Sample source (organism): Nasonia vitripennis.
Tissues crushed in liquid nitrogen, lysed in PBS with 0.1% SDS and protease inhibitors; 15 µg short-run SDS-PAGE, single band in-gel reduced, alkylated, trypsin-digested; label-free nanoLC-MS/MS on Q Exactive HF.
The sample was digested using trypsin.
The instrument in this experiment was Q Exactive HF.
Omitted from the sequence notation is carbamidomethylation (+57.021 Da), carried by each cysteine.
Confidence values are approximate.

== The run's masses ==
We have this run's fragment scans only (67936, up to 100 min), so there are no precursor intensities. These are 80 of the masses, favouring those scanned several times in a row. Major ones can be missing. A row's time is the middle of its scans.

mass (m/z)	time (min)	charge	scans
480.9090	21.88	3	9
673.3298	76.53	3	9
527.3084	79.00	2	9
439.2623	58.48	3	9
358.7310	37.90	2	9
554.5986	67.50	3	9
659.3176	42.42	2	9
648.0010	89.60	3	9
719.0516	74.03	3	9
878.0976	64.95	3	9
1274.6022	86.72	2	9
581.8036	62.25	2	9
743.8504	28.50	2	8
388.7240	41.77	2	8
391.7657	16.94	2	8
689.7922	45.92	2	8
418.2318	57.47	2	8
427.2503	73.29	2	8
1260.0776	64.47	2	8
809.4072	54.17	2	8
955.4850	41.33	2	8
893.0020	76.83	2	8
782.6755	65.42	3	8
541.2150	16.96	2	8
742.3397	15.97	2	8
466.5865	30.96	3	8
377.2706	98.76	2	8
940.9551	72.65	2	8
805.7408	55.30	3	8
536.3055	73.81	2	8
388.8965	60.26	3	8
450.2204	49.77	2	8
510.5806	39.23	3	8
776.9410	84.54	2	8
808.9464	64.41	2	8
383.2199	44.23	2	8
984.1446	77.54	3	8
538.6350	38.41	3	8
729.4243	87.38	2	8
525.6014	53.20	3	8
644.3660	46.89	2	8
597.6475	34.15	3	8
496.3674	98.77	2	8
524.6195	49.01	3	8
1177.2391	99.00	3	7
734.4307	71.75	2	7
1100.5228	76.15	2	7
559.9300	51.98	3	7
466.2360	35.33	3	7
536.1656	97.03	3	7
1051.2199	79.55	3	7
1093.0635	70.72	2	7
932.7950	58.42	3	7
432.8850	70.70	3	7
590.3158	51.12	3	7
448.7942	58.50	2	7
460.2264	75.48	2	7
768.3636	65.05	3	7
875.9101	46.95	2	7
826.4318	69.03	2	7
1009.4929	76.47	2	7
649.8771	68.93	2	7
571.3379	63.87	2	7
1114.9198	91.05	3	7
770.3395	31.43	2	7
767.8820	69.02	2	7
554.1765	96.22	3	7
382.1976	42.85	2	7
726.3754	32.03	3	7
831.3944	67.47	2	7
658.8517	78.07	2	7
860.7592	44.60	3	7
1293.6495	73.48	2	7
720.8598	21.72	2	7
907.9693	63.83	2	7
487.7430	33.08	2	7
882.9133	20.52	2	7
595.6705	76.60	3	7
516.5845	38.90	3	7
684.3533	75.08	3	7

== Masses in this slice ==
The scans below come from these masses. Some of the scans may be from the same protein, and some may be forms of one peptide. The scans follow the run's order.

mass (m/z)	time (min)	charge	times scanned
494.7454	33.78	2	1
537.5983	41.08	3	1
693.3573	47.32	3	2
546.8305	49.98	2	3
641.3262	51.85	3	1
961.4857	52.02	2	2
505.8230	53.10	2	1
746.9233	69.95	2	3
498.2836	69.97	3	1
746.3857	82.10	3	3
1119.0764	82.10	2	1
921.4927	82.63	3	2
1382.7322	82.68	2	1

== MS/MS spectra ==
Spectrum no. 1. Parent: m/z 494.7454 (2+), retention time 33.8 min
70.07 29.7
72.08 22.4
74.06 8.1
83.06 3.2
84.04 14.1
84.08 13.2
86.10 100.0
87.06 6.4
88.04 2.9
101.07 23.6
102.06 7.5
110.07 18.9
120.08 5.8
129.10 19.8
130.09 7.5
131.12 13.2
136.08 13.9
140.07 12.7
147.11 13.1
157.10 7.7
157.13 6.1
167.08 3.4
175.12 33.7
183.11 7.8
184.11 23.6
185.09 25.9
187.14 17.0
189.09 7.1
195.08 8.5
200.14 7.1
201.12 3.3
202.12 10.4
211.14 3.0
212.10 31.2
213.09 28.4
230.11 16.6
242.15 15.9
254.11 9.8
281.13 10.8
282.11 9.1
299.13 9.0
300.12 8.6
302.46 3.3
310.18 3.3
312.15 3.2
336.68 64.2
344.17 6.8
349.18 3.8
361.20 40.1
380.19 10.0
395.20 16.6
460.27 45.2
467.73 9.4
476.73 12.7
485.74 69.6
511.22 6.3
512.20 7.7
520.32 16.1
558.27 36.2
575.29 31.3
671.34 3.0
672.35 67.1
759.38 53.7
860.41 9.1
First choice: QTSPDVWR - high
Fragment ions: 70.07 imm P, 72.08 imm V, 74.06 imm T, 84.04 imm Q-NH3, 88.04 imm D, 101.07 a1, 157.10 int. SP-CO, 167.08 int. SP-H2O, 175.12 y1, 185.09 int. SP, 189.09 int. TS, 202.12 a2, 212.10 b2-H2O, 213.09 b2-NH3, 230.11 b2, 299.13 b3-H2O, 300.12 b3-NH3, 312.15 int. PDV, 336.68 y5++, 344.17 y2-NH3, 361.20 y2, 380.19 y6++, 460.27 y3, 485.74 precursor-H2O++, 511.22 b5-H2O, 512.20 b5-NH3, 558.27 y4-NH3, 575.29 y4, 672.35 y5, 759.38 y6, 860.41 y7

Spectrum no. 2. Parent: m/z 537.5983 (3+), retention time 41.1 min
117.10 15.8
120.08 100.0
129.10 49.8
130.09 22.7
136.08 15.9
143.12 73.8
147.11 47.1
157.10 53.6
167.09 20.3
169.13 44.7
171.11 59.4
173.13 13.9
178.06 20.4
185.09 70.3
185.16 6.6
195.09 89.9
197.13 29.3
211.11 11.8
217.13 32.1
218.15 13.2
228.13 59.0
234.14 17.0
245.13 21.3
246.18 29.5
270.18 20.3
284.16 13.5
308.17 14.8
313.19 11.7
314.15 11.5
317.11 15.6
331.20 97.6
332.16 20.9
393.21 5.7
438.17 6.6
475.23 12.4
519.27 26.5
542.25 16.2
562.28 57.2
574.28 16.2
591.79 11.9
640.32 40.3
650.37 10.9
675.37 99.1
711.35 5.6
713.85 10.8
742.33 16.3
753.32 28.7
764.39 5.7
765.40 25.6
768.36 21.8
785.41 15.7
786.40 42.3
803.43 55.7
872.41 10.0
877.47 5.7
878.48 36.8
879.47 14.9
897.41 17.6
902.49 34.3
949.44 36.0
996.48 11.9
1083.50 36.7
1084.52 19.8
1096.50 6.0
First choice: SPFPVSVEGHAGDPSK - high
Fragment ions: 120.08 imm F, 129.10 y1-H2O, 130.09 y1-NH3, 147.11 y1, 157.10 a2, 185.09 b2, 234.14 y2, 284.16 int. PVS, 313.19 y3-H2O, 314.15 b3-H2O, 331.20 y3, 332.16 b3, 542.25 y11++, 574.28 y6, 591.79 y12++, 640.32 y13++, 713.85 y14++, 768.36 y8, 897.41 y9, 996.48 y10, 1083.50 y11
Further peaks fit a co-eluting peptide: GIVQISNDVK, 2+, precursor 536.80. Ions: 171.11 b2, 246.18 y2, 270.18 b3, 562.28 y5, 675.37 y6, 803.43 y7, 902.49 y8

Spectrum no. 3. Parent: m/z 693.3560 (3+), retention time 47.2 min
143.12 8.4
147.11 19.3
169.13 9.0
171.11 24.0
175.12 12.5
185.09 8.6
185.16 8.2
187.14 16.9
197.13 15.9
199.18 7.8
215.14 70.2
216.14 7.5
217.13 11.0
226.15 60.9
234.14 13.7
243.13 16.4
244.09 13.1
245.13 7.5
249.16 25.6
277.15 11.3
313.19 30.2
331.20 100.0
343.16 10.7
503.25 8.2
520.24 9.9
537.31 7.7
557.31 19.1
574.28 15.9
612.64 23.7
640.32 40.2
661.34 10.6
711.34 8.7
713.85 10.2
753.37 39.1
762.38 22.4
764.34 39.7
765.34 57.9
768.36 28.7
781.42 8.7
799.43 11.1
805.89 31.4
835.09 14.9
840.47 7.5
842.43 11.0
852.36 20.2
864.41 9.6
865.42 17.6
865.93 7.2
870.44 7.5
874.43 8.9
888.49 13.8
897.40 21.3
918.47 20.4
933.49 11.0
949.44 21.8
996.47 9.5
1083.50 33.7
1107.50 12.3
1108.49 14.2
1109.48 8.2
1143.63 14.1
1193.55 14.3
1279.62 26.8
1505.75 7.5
Relative to scan 2, the neutral mass is about 467.27 Da heavier. The peaks in common include scan 2's y3, y6, y8, y9, y10, y11, y13++ and y14++. Shifted by that mass: that scan's b3 to 799.43 (b7 here).
First choice: EIPKSPFPVSVEGHAGDPSK - high
Fragment ions: 147.11 y1, 169.13 int. PV-CO, 185.09 int. SP, 197.13 int. PV, 215.14 a2, 217.13 int. PF-CO, 226.15 int. PK, 234.14 y2, 243.13 b2, 244.09 int. AGD, 245.13 int. PF, 313.19 y3-H2O, 331.20 y3, 503.25 y5, 537.31 b5-H2O, 557.31 int. PKSPF, 574.28 y6, 612.64 y18+++, 640.32 y13++, 711.34 y7, 713.85 y14++, 753.37 y15-H2O++, 762.38 y15++, 768.36 y8, 781.42 b7-H2O, 799.43 b7, 805.89 y16++, 874.43 b17++, 897.40 y9, 918.47 y18++, 996.47 y10, 1083.50 y11, 1279.62 y13

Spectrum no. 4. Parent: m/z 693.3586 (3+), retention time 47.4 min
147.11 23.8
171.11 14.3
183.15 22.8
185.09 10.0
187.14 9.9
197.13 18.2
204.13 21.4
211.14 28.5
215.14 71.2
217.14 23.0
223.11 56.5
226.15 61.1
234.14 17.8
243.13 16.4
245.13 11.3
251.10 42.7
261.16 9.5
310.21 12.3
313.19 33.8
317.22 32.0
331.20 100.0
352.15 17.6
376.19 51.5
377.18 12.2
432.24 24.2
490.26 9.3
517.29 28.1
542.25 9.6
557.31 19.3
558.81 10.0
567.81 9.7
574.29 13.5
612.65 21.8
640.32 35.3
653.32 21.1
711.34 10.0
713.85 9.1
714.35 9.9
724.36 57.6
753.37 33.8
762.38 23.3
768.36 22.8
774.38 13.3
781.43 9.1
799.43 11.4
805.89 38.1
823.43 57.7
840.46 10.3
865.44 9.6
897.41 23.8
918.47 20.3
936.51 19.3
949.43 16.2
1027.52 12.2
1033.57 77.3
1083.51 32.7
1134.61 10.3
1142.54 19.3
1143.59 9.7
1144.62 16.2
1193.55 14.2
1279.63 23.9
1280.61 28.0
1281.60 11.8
The same precursor as scan 3 and at about the same time. Shared peaks include scan 3's y11, y13, y13++, y14++, y15++, y16++, y18++ and y18+++.
First choice: EIPKSPFPVSVEGHAGDPSK - high
Fragment ions: 147.11 y1, 215.14 a2, 234.14 y2, 243.13 b2, 313.19 y3-H2O, 331.20 y3, 542.25 y11++, 557.31 int. PKSPF, 574.29 y6, 612.65 y18+++, 640.32 y13++, 711.34 y7, 713.85 y14++, 714.35 y14++ isotope, 753.37 y15-H2O++, 762.38 y15++, 768.36 y8, 781.43 b7-H2O, 799.43 b7, 805.89 y16++, 897.41 y9, 918.47 y18++, 1083.51 y11, 1279.63 y13

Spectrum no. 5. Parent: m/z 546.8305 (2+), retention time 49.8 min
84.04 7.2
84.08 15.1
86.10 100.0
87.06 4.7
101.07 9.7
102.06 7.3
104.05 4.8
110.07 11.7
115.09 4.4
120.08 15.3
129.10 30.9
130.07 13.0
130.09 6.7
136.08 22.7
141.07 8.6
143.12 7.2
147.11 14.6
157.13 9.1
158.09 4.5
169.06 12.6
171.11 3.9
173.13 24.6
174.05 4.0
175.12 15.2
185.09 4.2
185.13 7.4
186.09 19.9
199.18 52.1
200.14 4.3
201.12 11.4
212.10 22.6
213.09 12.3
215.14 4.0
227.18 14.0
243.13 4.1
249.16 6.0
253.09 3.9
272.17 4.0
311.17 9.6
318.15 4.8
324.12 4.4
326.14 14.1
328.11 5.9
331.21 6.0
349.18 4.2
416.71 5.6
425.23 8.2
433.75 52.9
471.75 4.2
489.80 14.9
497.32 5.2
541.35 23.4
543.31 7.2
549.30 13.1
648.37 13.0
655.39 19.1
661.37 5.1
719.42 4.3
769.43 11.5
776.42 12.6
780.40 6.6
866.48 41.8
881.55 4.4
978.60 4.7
First choice: LIPNNPIGVR - high
Fragment ions: 86.10 imm L/I, 87.06 imm N, 143.12 int. IG-CO, 158.09 y1-NH3, 171.11 int. IG, 175.12 y1, 199.18 a2, 212.10 int. PN, 227.18 b2, 326.14 int. PNN, 331.21 y3, 425.23 y8-NH3++, 433.75 y8++, 541.35 y5, 655.39 y6, 769.43 y7, 866.48 y8

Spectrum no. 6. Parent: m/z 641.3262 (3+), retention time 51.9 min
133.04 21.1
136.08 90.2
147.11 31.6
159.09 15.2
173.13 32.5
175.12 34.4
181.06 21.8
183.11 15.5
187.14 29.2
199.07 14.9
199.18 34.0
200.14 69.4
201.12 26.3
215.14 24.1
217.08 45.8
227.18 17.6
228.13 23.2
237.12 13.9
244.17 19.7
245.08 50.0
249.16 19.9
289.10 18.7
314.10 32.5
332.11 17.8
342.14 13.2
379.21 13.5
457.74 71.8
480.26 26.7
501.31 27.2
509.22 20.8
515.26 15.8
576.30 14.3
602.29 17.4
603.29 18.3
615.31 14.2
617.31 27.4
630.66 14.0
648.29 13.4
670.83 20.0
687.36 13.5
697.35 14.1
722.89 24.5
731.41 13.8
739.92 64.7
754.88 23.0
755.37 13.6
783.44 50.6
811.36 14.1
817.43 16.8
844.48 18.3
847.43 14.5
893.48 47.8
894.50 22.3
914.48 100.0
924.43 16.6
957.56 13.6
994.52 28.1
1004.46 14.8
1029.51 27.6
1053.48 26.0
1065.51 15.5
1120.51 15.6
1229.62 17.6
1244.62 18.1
First choice: NLTYSVSYTPVNEGLHK - fairly high
Fragment ions: 136.08 imm Y, 147.11 y1, 200.14 a2, 228.13 b2, 697.35 y6, 893.48 y8, 994.52 y9, 1244.62 y11
Further peaks fit a co-eluting peptide: DESACQSLDPSLHTGFR, 3+, precursor 640.62. Ions: 175.12 y1, 245.08 b2, 332.11 b3, 379.21 y3, 480.26 y4, 617.31 y5, 817.43 y7, 914.48 y8, 1029.51 y9, 1229.62 y11

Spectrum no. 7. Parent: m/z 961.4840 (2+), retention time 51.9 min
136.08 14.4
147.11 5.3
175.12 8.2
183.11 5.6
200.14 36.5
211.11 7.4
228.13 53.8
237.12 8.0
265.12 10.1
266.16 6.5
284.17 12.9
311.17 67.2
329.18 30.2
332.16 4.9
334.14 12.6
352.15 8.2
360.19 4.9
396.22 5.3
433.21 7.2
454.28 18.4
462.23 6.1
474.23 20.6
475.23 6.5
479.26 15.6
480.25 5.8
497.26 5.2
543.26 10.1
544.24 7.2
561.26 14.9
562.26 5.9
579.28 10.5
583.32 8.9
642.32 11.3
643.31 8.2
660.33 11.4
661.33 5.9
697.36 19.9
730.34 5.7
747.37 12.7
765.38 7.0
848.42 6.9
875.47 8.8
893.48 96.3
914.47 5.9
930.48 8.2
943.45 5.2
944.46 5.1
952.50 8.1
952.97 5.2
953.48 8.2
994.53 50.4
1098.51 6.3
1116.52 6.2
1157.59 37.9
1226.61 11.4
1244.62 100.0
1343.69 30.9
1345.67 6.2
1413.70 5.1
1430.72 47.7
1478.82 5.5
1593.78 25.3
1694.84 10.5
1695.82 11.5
Same neutral mass as scan 6, in a different charge state and at about the same time. Recurring here: scan 6's b2, y1, y6, y8, y9 and y11.
First choice: NLTYSVSYTPVNEGLHK - high
Fragment ions: 136.08 imm Y, 147.11 y1, 200.14 a2, 211.11 b2-NH3, 228.13 b2, 237.12 int. TY-CO, 265.12 int. TY, 266.16 y2-H2O, 284.17 y2, 311.17 b3-H2O, 329.18 b3, 334.14 int. TYS-H2O, 352.15 int. TYS, 454.28 y4, 474.23 b4-H2O, 561.26 b5-H2O, 579.28 b5, 583.32 y5, 660.33 b6-H2O, 697.36 y6, 747.37 b7-H2O, 765.38 b7, 875.47 y8-H2O, 893.48 y8, 952.97 precursor-NH3++, 953.48 precursor-NH3++ isotope, 994.53 y9, 1157.59 y10, 1226.61 y11-H2O, 1244.62 y11, 1343.69 y12, 1413.70 y13-NH3, 1430.72 y13, 1593.78 y14, 1694.84 y15

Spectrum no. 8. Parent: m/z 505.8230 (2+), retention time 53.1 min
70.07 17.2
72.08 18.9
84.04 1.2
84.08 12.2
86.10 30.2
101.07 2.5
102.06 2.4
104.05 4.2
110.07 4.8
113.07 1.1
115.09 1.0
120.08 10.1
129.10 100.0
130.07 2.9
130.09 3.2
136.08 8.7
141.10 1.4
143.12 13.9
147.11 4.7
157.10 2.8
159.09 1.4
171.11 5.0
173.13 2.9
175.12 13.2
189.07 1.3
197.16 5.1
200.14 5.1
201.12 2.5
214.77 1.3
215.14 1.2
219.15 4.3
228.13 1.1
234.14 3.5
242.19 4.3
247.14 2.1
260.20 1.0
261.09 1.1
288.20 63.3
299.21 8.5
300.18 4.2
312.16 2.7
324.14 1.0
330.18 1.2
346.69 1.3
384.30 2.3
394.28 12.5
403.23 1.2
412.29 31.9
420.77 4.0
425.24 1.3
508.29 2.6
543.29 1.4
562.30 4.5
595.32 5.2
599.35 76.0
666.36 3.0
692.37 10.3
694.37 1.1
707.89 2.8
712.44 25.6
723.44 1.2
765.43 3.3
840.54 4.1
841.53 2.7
First choice: GLKLPVDIR - high
Fragment ions: 70.07 imm P, 72.08 imm V, 84.08 imm K-NH3, 86.10 imm L/I, 143.12 a2, 171.11 b2, 175.12 y1, 242.19 int. LK, 288.20 y2, 299.21 b3, 300.18 y5++, 312.16 int. PVD, 384.30 a4, 394.28 b4-H2O, 403.23 y3, 412.29 b4, 420.77 y7++, 425.24 int. LPVD, 599.35 y5, 712.44 y6, 723.44 b7

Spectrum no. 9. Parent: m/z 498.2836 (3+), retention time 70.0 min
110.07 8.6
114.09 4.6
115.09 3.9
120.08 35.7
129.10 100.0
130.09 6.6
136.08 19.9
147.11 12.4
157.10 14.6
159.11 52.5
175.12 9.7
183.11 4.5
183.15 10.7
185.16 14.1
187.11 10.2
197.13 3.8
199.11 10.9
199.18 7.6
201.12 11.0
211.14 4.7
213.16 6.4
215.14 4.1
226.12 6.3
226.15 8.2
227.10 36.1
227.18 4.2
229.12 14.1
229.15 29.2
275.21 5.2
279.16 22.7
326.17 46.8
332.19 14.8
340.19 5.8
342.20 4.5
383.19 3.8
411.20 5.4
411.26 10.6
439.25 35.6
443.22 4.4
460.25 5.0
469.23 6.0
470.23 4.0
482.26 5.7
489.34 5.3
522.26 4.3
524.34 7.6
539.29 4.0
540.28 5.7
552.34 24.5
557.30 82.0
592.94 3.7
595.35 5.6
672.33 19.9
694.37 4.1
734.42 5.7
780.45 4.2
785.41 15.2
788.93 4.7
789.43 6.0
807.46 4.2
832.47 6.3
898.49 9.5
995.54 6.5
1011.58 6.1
First choice: GVPEVIILDPQGQK - high
Fragment ions: 129.10 a2, 130.09 y1-NH3, 147.11 y1, 157.10 b2, 226.15 a3, 279.16 y5++, 326.17 int. VPE, 332.19 y3, 342.20 int. EVI, 383.19 b4, 411.20 int. PQGQ, 439.25 int. PEVI, 443.22 y4-NH3, 460.25 y4, 482.26 b5, 540.28 y5-NH3, 552.34 int. PEVII, 557.30 y5, 595.35 b6, 672.33 y6, 785.41 y7, 898.49 y8, 1011.58 y9

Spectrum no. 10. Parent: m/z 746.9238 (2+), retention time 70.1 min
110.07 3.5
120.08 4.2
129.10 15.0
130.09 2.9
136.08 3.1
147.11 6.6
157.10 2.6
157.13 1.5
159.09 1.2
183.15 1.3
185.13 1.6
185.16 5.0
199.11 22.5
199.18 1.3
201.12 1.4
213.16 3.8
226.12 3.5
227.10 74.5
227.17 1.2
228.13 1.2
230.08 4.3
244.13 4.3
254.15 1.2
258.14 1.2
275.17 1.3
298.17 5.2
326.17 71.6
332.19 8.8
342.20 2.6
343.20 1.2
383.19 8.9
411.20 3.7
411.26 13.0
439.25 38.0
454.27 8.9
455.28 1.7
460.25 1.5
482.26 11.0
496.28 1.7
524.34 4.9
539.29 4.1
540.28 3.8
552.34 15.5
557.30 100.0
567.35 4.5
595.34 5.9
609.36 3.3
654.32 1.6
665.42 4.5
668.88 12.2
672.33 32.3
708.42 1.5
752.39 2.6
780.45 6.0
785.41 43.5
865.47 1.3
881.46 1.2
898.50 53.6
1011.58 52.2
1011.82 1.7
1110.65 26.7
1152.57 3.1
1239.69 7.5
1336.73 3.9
Same neutral mass as scan 9, at another charge and at about the same time. Recurring here: scan 9's y1, y3, y4, y5, y6, y7, y8 and y9.
First choice: GVPEVIILDPQGQK - high
Fragment ions: 129.10 a2, 130.09 y1-NH3, 147.11 y1, 157.10 b2, 185.16 int. VI-CO, 199.11 int. PE-CO, 199.18 int. II-CO, 213.16 int. VI, 226.12 int. PQ, 227.10 int. PE, 227.17 int. II, 254.15 b3, 258.14 y2-NH3, 275.17 y2, 326.17 int. VPE, 332.19 y3, 342.20 int. EVI, 383.19 b4, 411.20 int. PQGQ, 439.25 int. PEVI, 454.27 a5, 455.28 int. EVII, 460.25 y4, 482.26 b5, 540.28 y5-NH3, 552.34 int. PEVII, 557.30 y5, 567.35 a6, 595.34 b6, 654.32 y6-H2O, 665.42 int. PEVIIL, 668.88 y12++, 672.33 y6, 708.42 b7, 785.41 y7, 898.50 y8, 1011.58 y9, 1110.65 y10, 1239.69 y11, 1336.73 y12

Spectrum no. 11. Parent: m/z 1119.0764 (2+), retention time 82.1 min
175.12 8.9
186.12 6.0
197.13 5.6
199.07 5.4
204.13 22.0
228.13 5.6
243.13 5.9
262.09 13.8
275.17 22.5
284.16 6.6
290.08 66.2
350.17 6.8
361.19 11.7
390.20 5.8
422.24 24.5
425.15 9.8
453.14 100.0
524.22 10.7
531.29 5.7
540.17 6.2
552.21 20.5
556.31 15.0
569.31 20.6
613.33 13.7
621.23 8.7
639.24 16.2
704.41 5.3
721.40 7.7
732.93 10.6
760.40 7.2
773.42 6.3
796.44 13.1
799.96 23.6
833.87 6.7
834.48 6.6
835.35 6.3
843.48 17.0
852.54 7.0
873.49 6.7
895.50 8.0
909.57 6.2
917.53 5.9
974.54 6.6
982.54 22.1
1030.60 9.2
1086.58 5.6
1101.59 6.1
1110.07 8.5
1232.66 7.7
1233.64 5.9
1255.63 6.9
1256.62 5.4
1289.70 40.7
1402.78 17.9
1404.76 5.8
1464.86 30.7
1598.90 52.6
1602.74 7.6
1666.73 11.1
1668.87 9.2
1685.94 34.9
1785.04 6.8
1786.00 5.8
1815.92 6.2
First choice: CEYVSPVIGLHSVNIFFAGK - high
Fragment ions: 186.12 y2-H2O, 197.13 int. PV, 204.13 y2, 228.13 int. NI, 262.09 a2, 275.17 y3, 284.16 int. VSP, 290.08 b2, 350.17 int. YVS, 422.24 y4, 425.15 a3, 453.14 b3, 524.22 a4, 552.21 b4, 569.31 y5, 621.23 b5-H2O, 639.24 b5, 796.44 y7, 799.96 y15++, 834.48 y16-H2O++, 843.48 y16++, 895.50 y8, 974.54 y18++, 982.54 y9, 1101.59 y10-H2O, 1110.07 precursor-H2O++, 1255.63 b11, 1289.70 y12, 1402.78 y13, 1598.90 y15, 1685.94 y16, 1815.92 b16

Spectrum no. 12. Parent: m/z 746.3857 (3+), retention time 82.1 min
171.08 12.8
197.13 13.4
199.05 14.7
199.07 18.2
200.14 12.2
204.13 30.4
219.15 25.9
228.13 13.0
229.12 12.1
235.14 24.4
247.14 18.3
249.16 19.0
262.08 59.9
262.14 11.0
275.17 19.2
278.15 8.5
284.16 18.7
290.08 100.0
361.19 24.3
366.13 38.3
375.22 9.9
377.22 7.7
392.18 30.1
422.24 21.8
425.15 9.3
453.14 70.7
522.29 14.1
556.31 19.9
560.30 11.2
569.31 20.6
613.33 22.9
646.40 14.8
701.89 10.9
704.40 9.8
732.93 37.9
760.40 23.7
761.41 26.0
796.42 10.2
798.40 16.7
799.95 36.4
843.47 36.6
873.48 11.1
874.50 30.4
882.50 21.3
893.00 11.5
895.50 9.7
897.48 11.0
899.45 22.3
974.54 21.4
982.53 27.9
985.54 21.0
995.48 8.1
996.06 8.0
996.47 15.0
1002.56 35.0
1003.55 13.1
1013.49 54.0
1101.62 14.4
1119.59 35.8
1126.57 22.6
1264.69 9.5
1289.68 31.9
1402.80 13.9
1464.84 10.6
The same neutral mass as scan 11, at another charge and at about the same time. Recurring here: scan 11's y7, y8, y9, y12, y13, y15++, y16++ and y18++.
First choice: CEYVSPVIGLHSVNIFFAGK - high
Fragment ions: 197.13 int. PV, 200.14 int. NI-CO, 204.13 y2, 228.13 int. NI, 262.08 a2, 275.17 y3, 284.16 int. VSP, 290.08 b2, 392.18 int. EYV, 422.24 y4, 425.15 a3, 453.14 b3, 560.30 y10++, 569.31 y5, 701.89 y13++, 796.42 y7, 799.95 y15++, 843.47 y16++, 893.00 y17++, 895.50 y8, 899.45 b16-H2O++, 974.54 y18++, 982.53 y9, 1119.59 y10, 1289.68 y12, 1402.80 y13

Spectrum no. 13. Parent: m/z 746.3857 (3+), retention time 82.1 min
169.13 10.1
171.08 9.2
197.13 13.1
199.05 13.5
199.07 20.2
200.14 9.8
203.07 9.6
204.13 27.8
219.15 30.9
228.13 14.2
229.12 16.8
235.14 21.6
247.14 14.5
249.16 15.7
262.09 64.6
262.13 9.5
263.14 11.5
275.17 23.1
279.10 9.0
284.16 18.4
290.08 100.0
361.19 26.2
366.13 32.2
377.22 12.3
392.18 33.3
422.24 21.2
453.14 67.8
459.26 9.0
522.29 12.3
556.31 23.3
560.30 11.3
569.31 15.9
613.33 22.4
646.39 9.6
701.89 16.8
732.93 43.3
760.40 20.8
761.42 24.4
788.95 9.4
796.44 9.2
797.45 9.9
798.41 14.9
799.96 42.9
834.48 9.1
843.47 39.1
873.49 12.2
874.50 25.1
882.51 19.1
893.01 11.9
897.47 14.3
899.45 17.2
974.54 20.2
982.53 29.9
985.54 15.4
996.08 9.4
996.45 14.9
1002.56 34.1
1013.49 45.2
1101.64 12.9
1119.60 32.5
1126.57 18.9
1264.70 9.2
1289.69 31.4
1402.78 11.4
The same precursor as scan 12 and at about the same time. Recurring here: that scan's y10++, y12, y13, y13++, y15++, y16++, y17++ and y18++.
First choice: CEYVSPVIGLHSVNIFFAGK - high
Fragment ions: 169.13 int. PV-CO, 197.13 int. PV, 200.14 int. NI-CO, 204.13 y2, 228.13 int. NI, 235.14 int. YV-CO, 262.09 a2, 263.14 int. YV, 275.17 y3, 284.16 int. VSP, 290.08 b2, 392.18 int. EYV, 422.24 y4, 453.14 b3, 560.30 y10++, 569.31 y5, 701.89 y13++, 796.44 y7, 799.96 y15++, 843.47 y16++, 893.01 y17++, 899.45 b16-H2O++, 974.54 y18++, 982.53 y9, 1119.60 y10, 1289.69 y12, 1402.78 y13

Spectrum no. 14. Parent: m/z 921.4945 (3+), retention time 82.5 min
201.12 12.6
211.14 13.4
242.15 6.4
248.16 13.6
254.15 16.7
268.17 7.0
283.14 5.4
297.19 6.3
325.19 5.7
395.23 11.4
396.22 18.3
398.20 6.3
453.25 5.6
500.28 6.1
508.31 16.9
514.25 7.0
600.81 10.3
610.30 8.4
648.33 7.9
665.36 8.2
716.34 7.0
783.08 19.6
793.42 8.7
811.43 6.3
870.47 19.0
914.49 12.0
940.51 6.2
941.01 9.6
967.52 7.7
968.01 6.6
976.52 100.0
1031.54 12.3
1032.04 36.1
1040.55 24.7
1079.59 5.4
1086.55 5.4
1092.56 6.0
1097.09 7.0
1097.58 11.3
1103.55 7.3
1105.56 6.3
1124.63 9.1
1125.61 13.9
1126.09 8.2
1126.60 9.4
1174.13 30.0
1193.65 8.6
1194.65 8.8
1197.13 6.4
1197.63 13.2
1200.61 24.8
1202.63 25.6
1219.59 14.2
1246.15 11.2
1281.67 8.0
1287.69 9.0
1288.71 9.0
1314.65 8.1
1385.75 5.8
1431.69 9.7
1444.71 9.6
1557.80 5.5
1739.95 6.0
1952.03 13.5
First choice: VTASGPGLQPDGVVVNRPTFFDIFTK - fairly high
Fragment ions: 201.12 b2, 242.15 int. LQ, 248.16 y2, 254.15 b3-H2O, 268.17 int. PGL, 325.19 int. GPGL, 395.23 y3, 396.22 int. PGLQ, 398.20 b5-H2O, 508.31 y4, 665.36 b8-H2O, 793.42 b9-H2O, 811.43 b9, 870.47 y15++, 914.49 b19-H2O++, 967.52 y17-H2O++, 968.01 y17-NH3++, 976.52 y17++, 1031.54 y18-H2O++, 1032.04 y18-NH3++, 1040.55 y18++, 1097.09 y19++, 1097.58 y9-H2O, 1125.61 y20++, 1174.13 y21++, 1193.65 y22-H2O++, 1202.63 y22++, 1246.15 y23++, 1281.67 y24++, 1739.95 y15, 1952.03 y17

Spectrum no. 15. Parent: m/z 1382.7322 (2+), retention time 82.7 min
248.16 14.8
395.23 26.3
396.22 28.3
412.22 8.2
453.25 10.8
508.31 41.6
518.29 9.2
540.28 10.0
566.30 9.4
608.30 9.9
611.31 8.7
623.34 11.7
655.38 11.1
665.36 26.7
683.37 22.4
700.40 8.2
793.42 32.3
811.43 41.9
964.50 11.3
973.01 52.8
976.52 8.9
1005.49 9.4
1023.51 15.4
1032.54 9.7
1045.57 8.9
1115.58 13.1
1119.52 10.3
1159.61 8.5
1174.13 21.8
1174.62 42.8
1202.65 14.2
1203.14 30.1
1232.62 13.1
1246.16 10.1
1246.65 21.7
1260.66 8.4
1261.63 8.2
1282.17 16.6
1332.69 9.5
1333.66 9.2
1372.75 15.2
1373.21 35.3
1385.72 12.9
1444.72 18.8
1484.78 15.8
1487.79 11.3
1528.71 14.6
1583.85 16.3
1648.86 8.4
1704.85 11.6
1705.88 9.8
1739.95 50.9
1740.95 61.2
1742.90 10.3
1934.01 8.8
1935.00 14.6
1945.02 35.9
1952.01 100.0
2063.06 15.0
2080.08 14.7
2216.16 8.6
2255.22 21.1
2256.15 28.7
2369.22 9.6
First choice: VTASGPGLQPDGVVVNRPTFFDIFTK selected as M+2 - high
Fragment ions: 248.16 y2, 395.23 y3, 396.22 int. PGLQ, 508.31 y4, 608.30 int. PGLQPD, 623.34 y5, 655.38 a8, 665.36 b8-H2O, 683.37 b8, 793.42 b9-H2O, 811.43 b9, 976.52 y17++, 1005.49 b11-H2O, 1023.51 b11, 1115.58 y9, 1174.13 y21++, 1202.65 y22++, 1246.16 y23++, 1246.65 y23++ isotope, 1260.66 b14-H2O, 1261.63 b14-NH3, 1373.21 precursor-NH3++, 1385.72 y11, 1484.78 y12, 1583.85 y13, 1739.95 y15, 1740.95 y15 isotope, 1934.01 y17-H2O, 1935.00 y17-NH3, 1952.01 y17, 2063.06 y18-NH3, 2080.08 y18

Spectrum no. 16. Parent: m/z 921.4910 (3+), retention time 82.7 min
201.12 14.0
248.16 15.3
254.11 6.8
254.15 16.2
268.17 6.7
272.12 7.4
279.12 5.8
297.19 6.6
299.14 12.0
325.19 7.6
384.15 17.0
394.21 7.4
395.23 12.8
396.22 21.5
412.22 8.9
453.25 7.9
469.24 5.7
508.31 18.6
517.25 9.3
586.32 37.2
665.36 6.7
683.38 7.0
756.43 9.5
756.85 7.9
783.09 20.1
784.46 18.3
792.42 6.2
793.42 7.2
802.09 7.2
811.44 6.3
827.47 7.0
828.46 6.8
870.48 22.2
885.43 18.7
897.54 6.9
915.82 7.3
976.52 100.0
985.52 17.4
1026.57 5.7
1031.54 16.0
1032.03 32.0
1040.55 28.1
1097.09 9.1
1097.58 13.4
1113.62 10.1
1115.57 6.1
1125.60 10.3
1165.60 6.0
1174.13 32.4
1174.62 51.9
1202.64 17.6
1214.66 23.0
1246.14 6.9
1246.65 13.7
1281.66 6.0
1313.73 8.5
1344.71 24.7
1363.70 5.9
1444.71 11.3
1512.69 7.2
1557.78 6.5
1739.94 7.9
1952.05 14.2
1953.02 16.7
Same precursor as scan 14 and at about the same time. Recurring here: that scan's y17++, y18++, y19++, y20++, y21++, y22++, y23++ and y24++.
First choice: VTASGPGLQPDGVVVNRPTFFDIFTK - high
Fragment ions: 201.12 b2, 248.16 y2, 254.15 b3-H2O, 268.17 int. PGL, 272.12 int. DGV, 299.14 int. SGPG, 325.19 int. GPGL, 395.23 y3, 396.22 int. PGLQ, 508.31 y4, 665.36 b8-H2O, 683.38 b8, 792.42 y13++, 793.42 b9-H2O, 811.44 b9, 870.48 y15++, 915.82 precursor-NH3+++, 976.52 y17++, 1031.54 y18-H2O++, 1032.03 y18-NH3++, 1040.55 y18++, 1097.09 y19++, 1097.58 y9-H2O, 1115.57 y9, 1125.60 y20++, 1165.60 y21-NH3++, 1174.13 y21++, 1202.64 y22++, 1246.14 y23++, 1246.65 y23++ isotope, 1281.66 y24++, 1739.94 y15, 1952.05 y17

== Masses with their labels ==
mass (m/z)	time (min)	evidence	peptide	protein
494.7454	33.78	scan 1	QTSPDVWR	Calponin-homology (CH) domain-containing protein (A0A7M7LQ93)
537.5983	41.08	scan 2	SPFPVSVEGHAGDPSK	Calponin-homology (CH) domain-containing protein (A0A7M7LQ93)
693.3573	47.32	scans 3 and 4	EIPKSPFPVSVEGHAGDPSK	Calponin-homology (CH) domain-containing protein (A0A7M7LQ93)
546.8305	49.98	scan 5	LIPNNPIGVR	Calponin-homology (CH) domain-containing protein (A0A7M7LQ93)
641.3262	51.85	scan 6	NLTYSVSYTPVNEGLHK	Calponin-homology (CH) domain-containing protein (A0A7M7LQ93)
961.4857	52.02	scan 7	NLTYSVSYTPVNEGLHK	Calponin-homology (CH) domain-containing protein (A0A7M7LQ93)
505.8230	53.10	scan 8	GLKLPVDIR	Calponin-homology (CH) domain-containing protein (A0A7M7LQ93)
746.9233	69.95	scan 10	GVPEVIILDPQGQK	Calponin-homology (CH) domain-containing protein (A0A7M7LQ93)
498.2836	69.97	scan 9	GVPEVIILDPQGQK	Calponin-homology (CH) domain-containing protein (A0A7M7LQ93)
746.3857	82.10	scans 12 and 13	CEYVSPVIGLHSVNIFFAGK	Calponin-homology (CH) domain-containing protein (A0A7M7LQ93)
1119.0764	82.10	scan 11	CEYVSPVIGLHSVNIFFAGK	Calponin-homology (CH) domain-containing protein (A0A7M7LQ93)
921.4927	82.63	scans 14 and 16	VTASGPGLQPDGVVVNRPTFFDIFTK	Calponin-homology (CH) domain-containing protein (A0A7M7LQ93)
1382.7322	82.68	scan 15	VTASGPGLQPDGVVVNRPTFFDIFTK selected as M+2	Calponin-homology (CH) domain-containing protein (A0A7M7LQ93)

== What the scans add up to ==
- Scans 1, 2, 3, 4, 5, 6, 7, 8, 9, 10, 11, 12, 13, 14, 15 and 16: 9 peptides of Calponin-homology (CH) domain-containing protein (A0A7M7LQ93). These scans cover residues 321-329, 335-351, 360-405, 410-423 and 432-469 of its 2242 residues.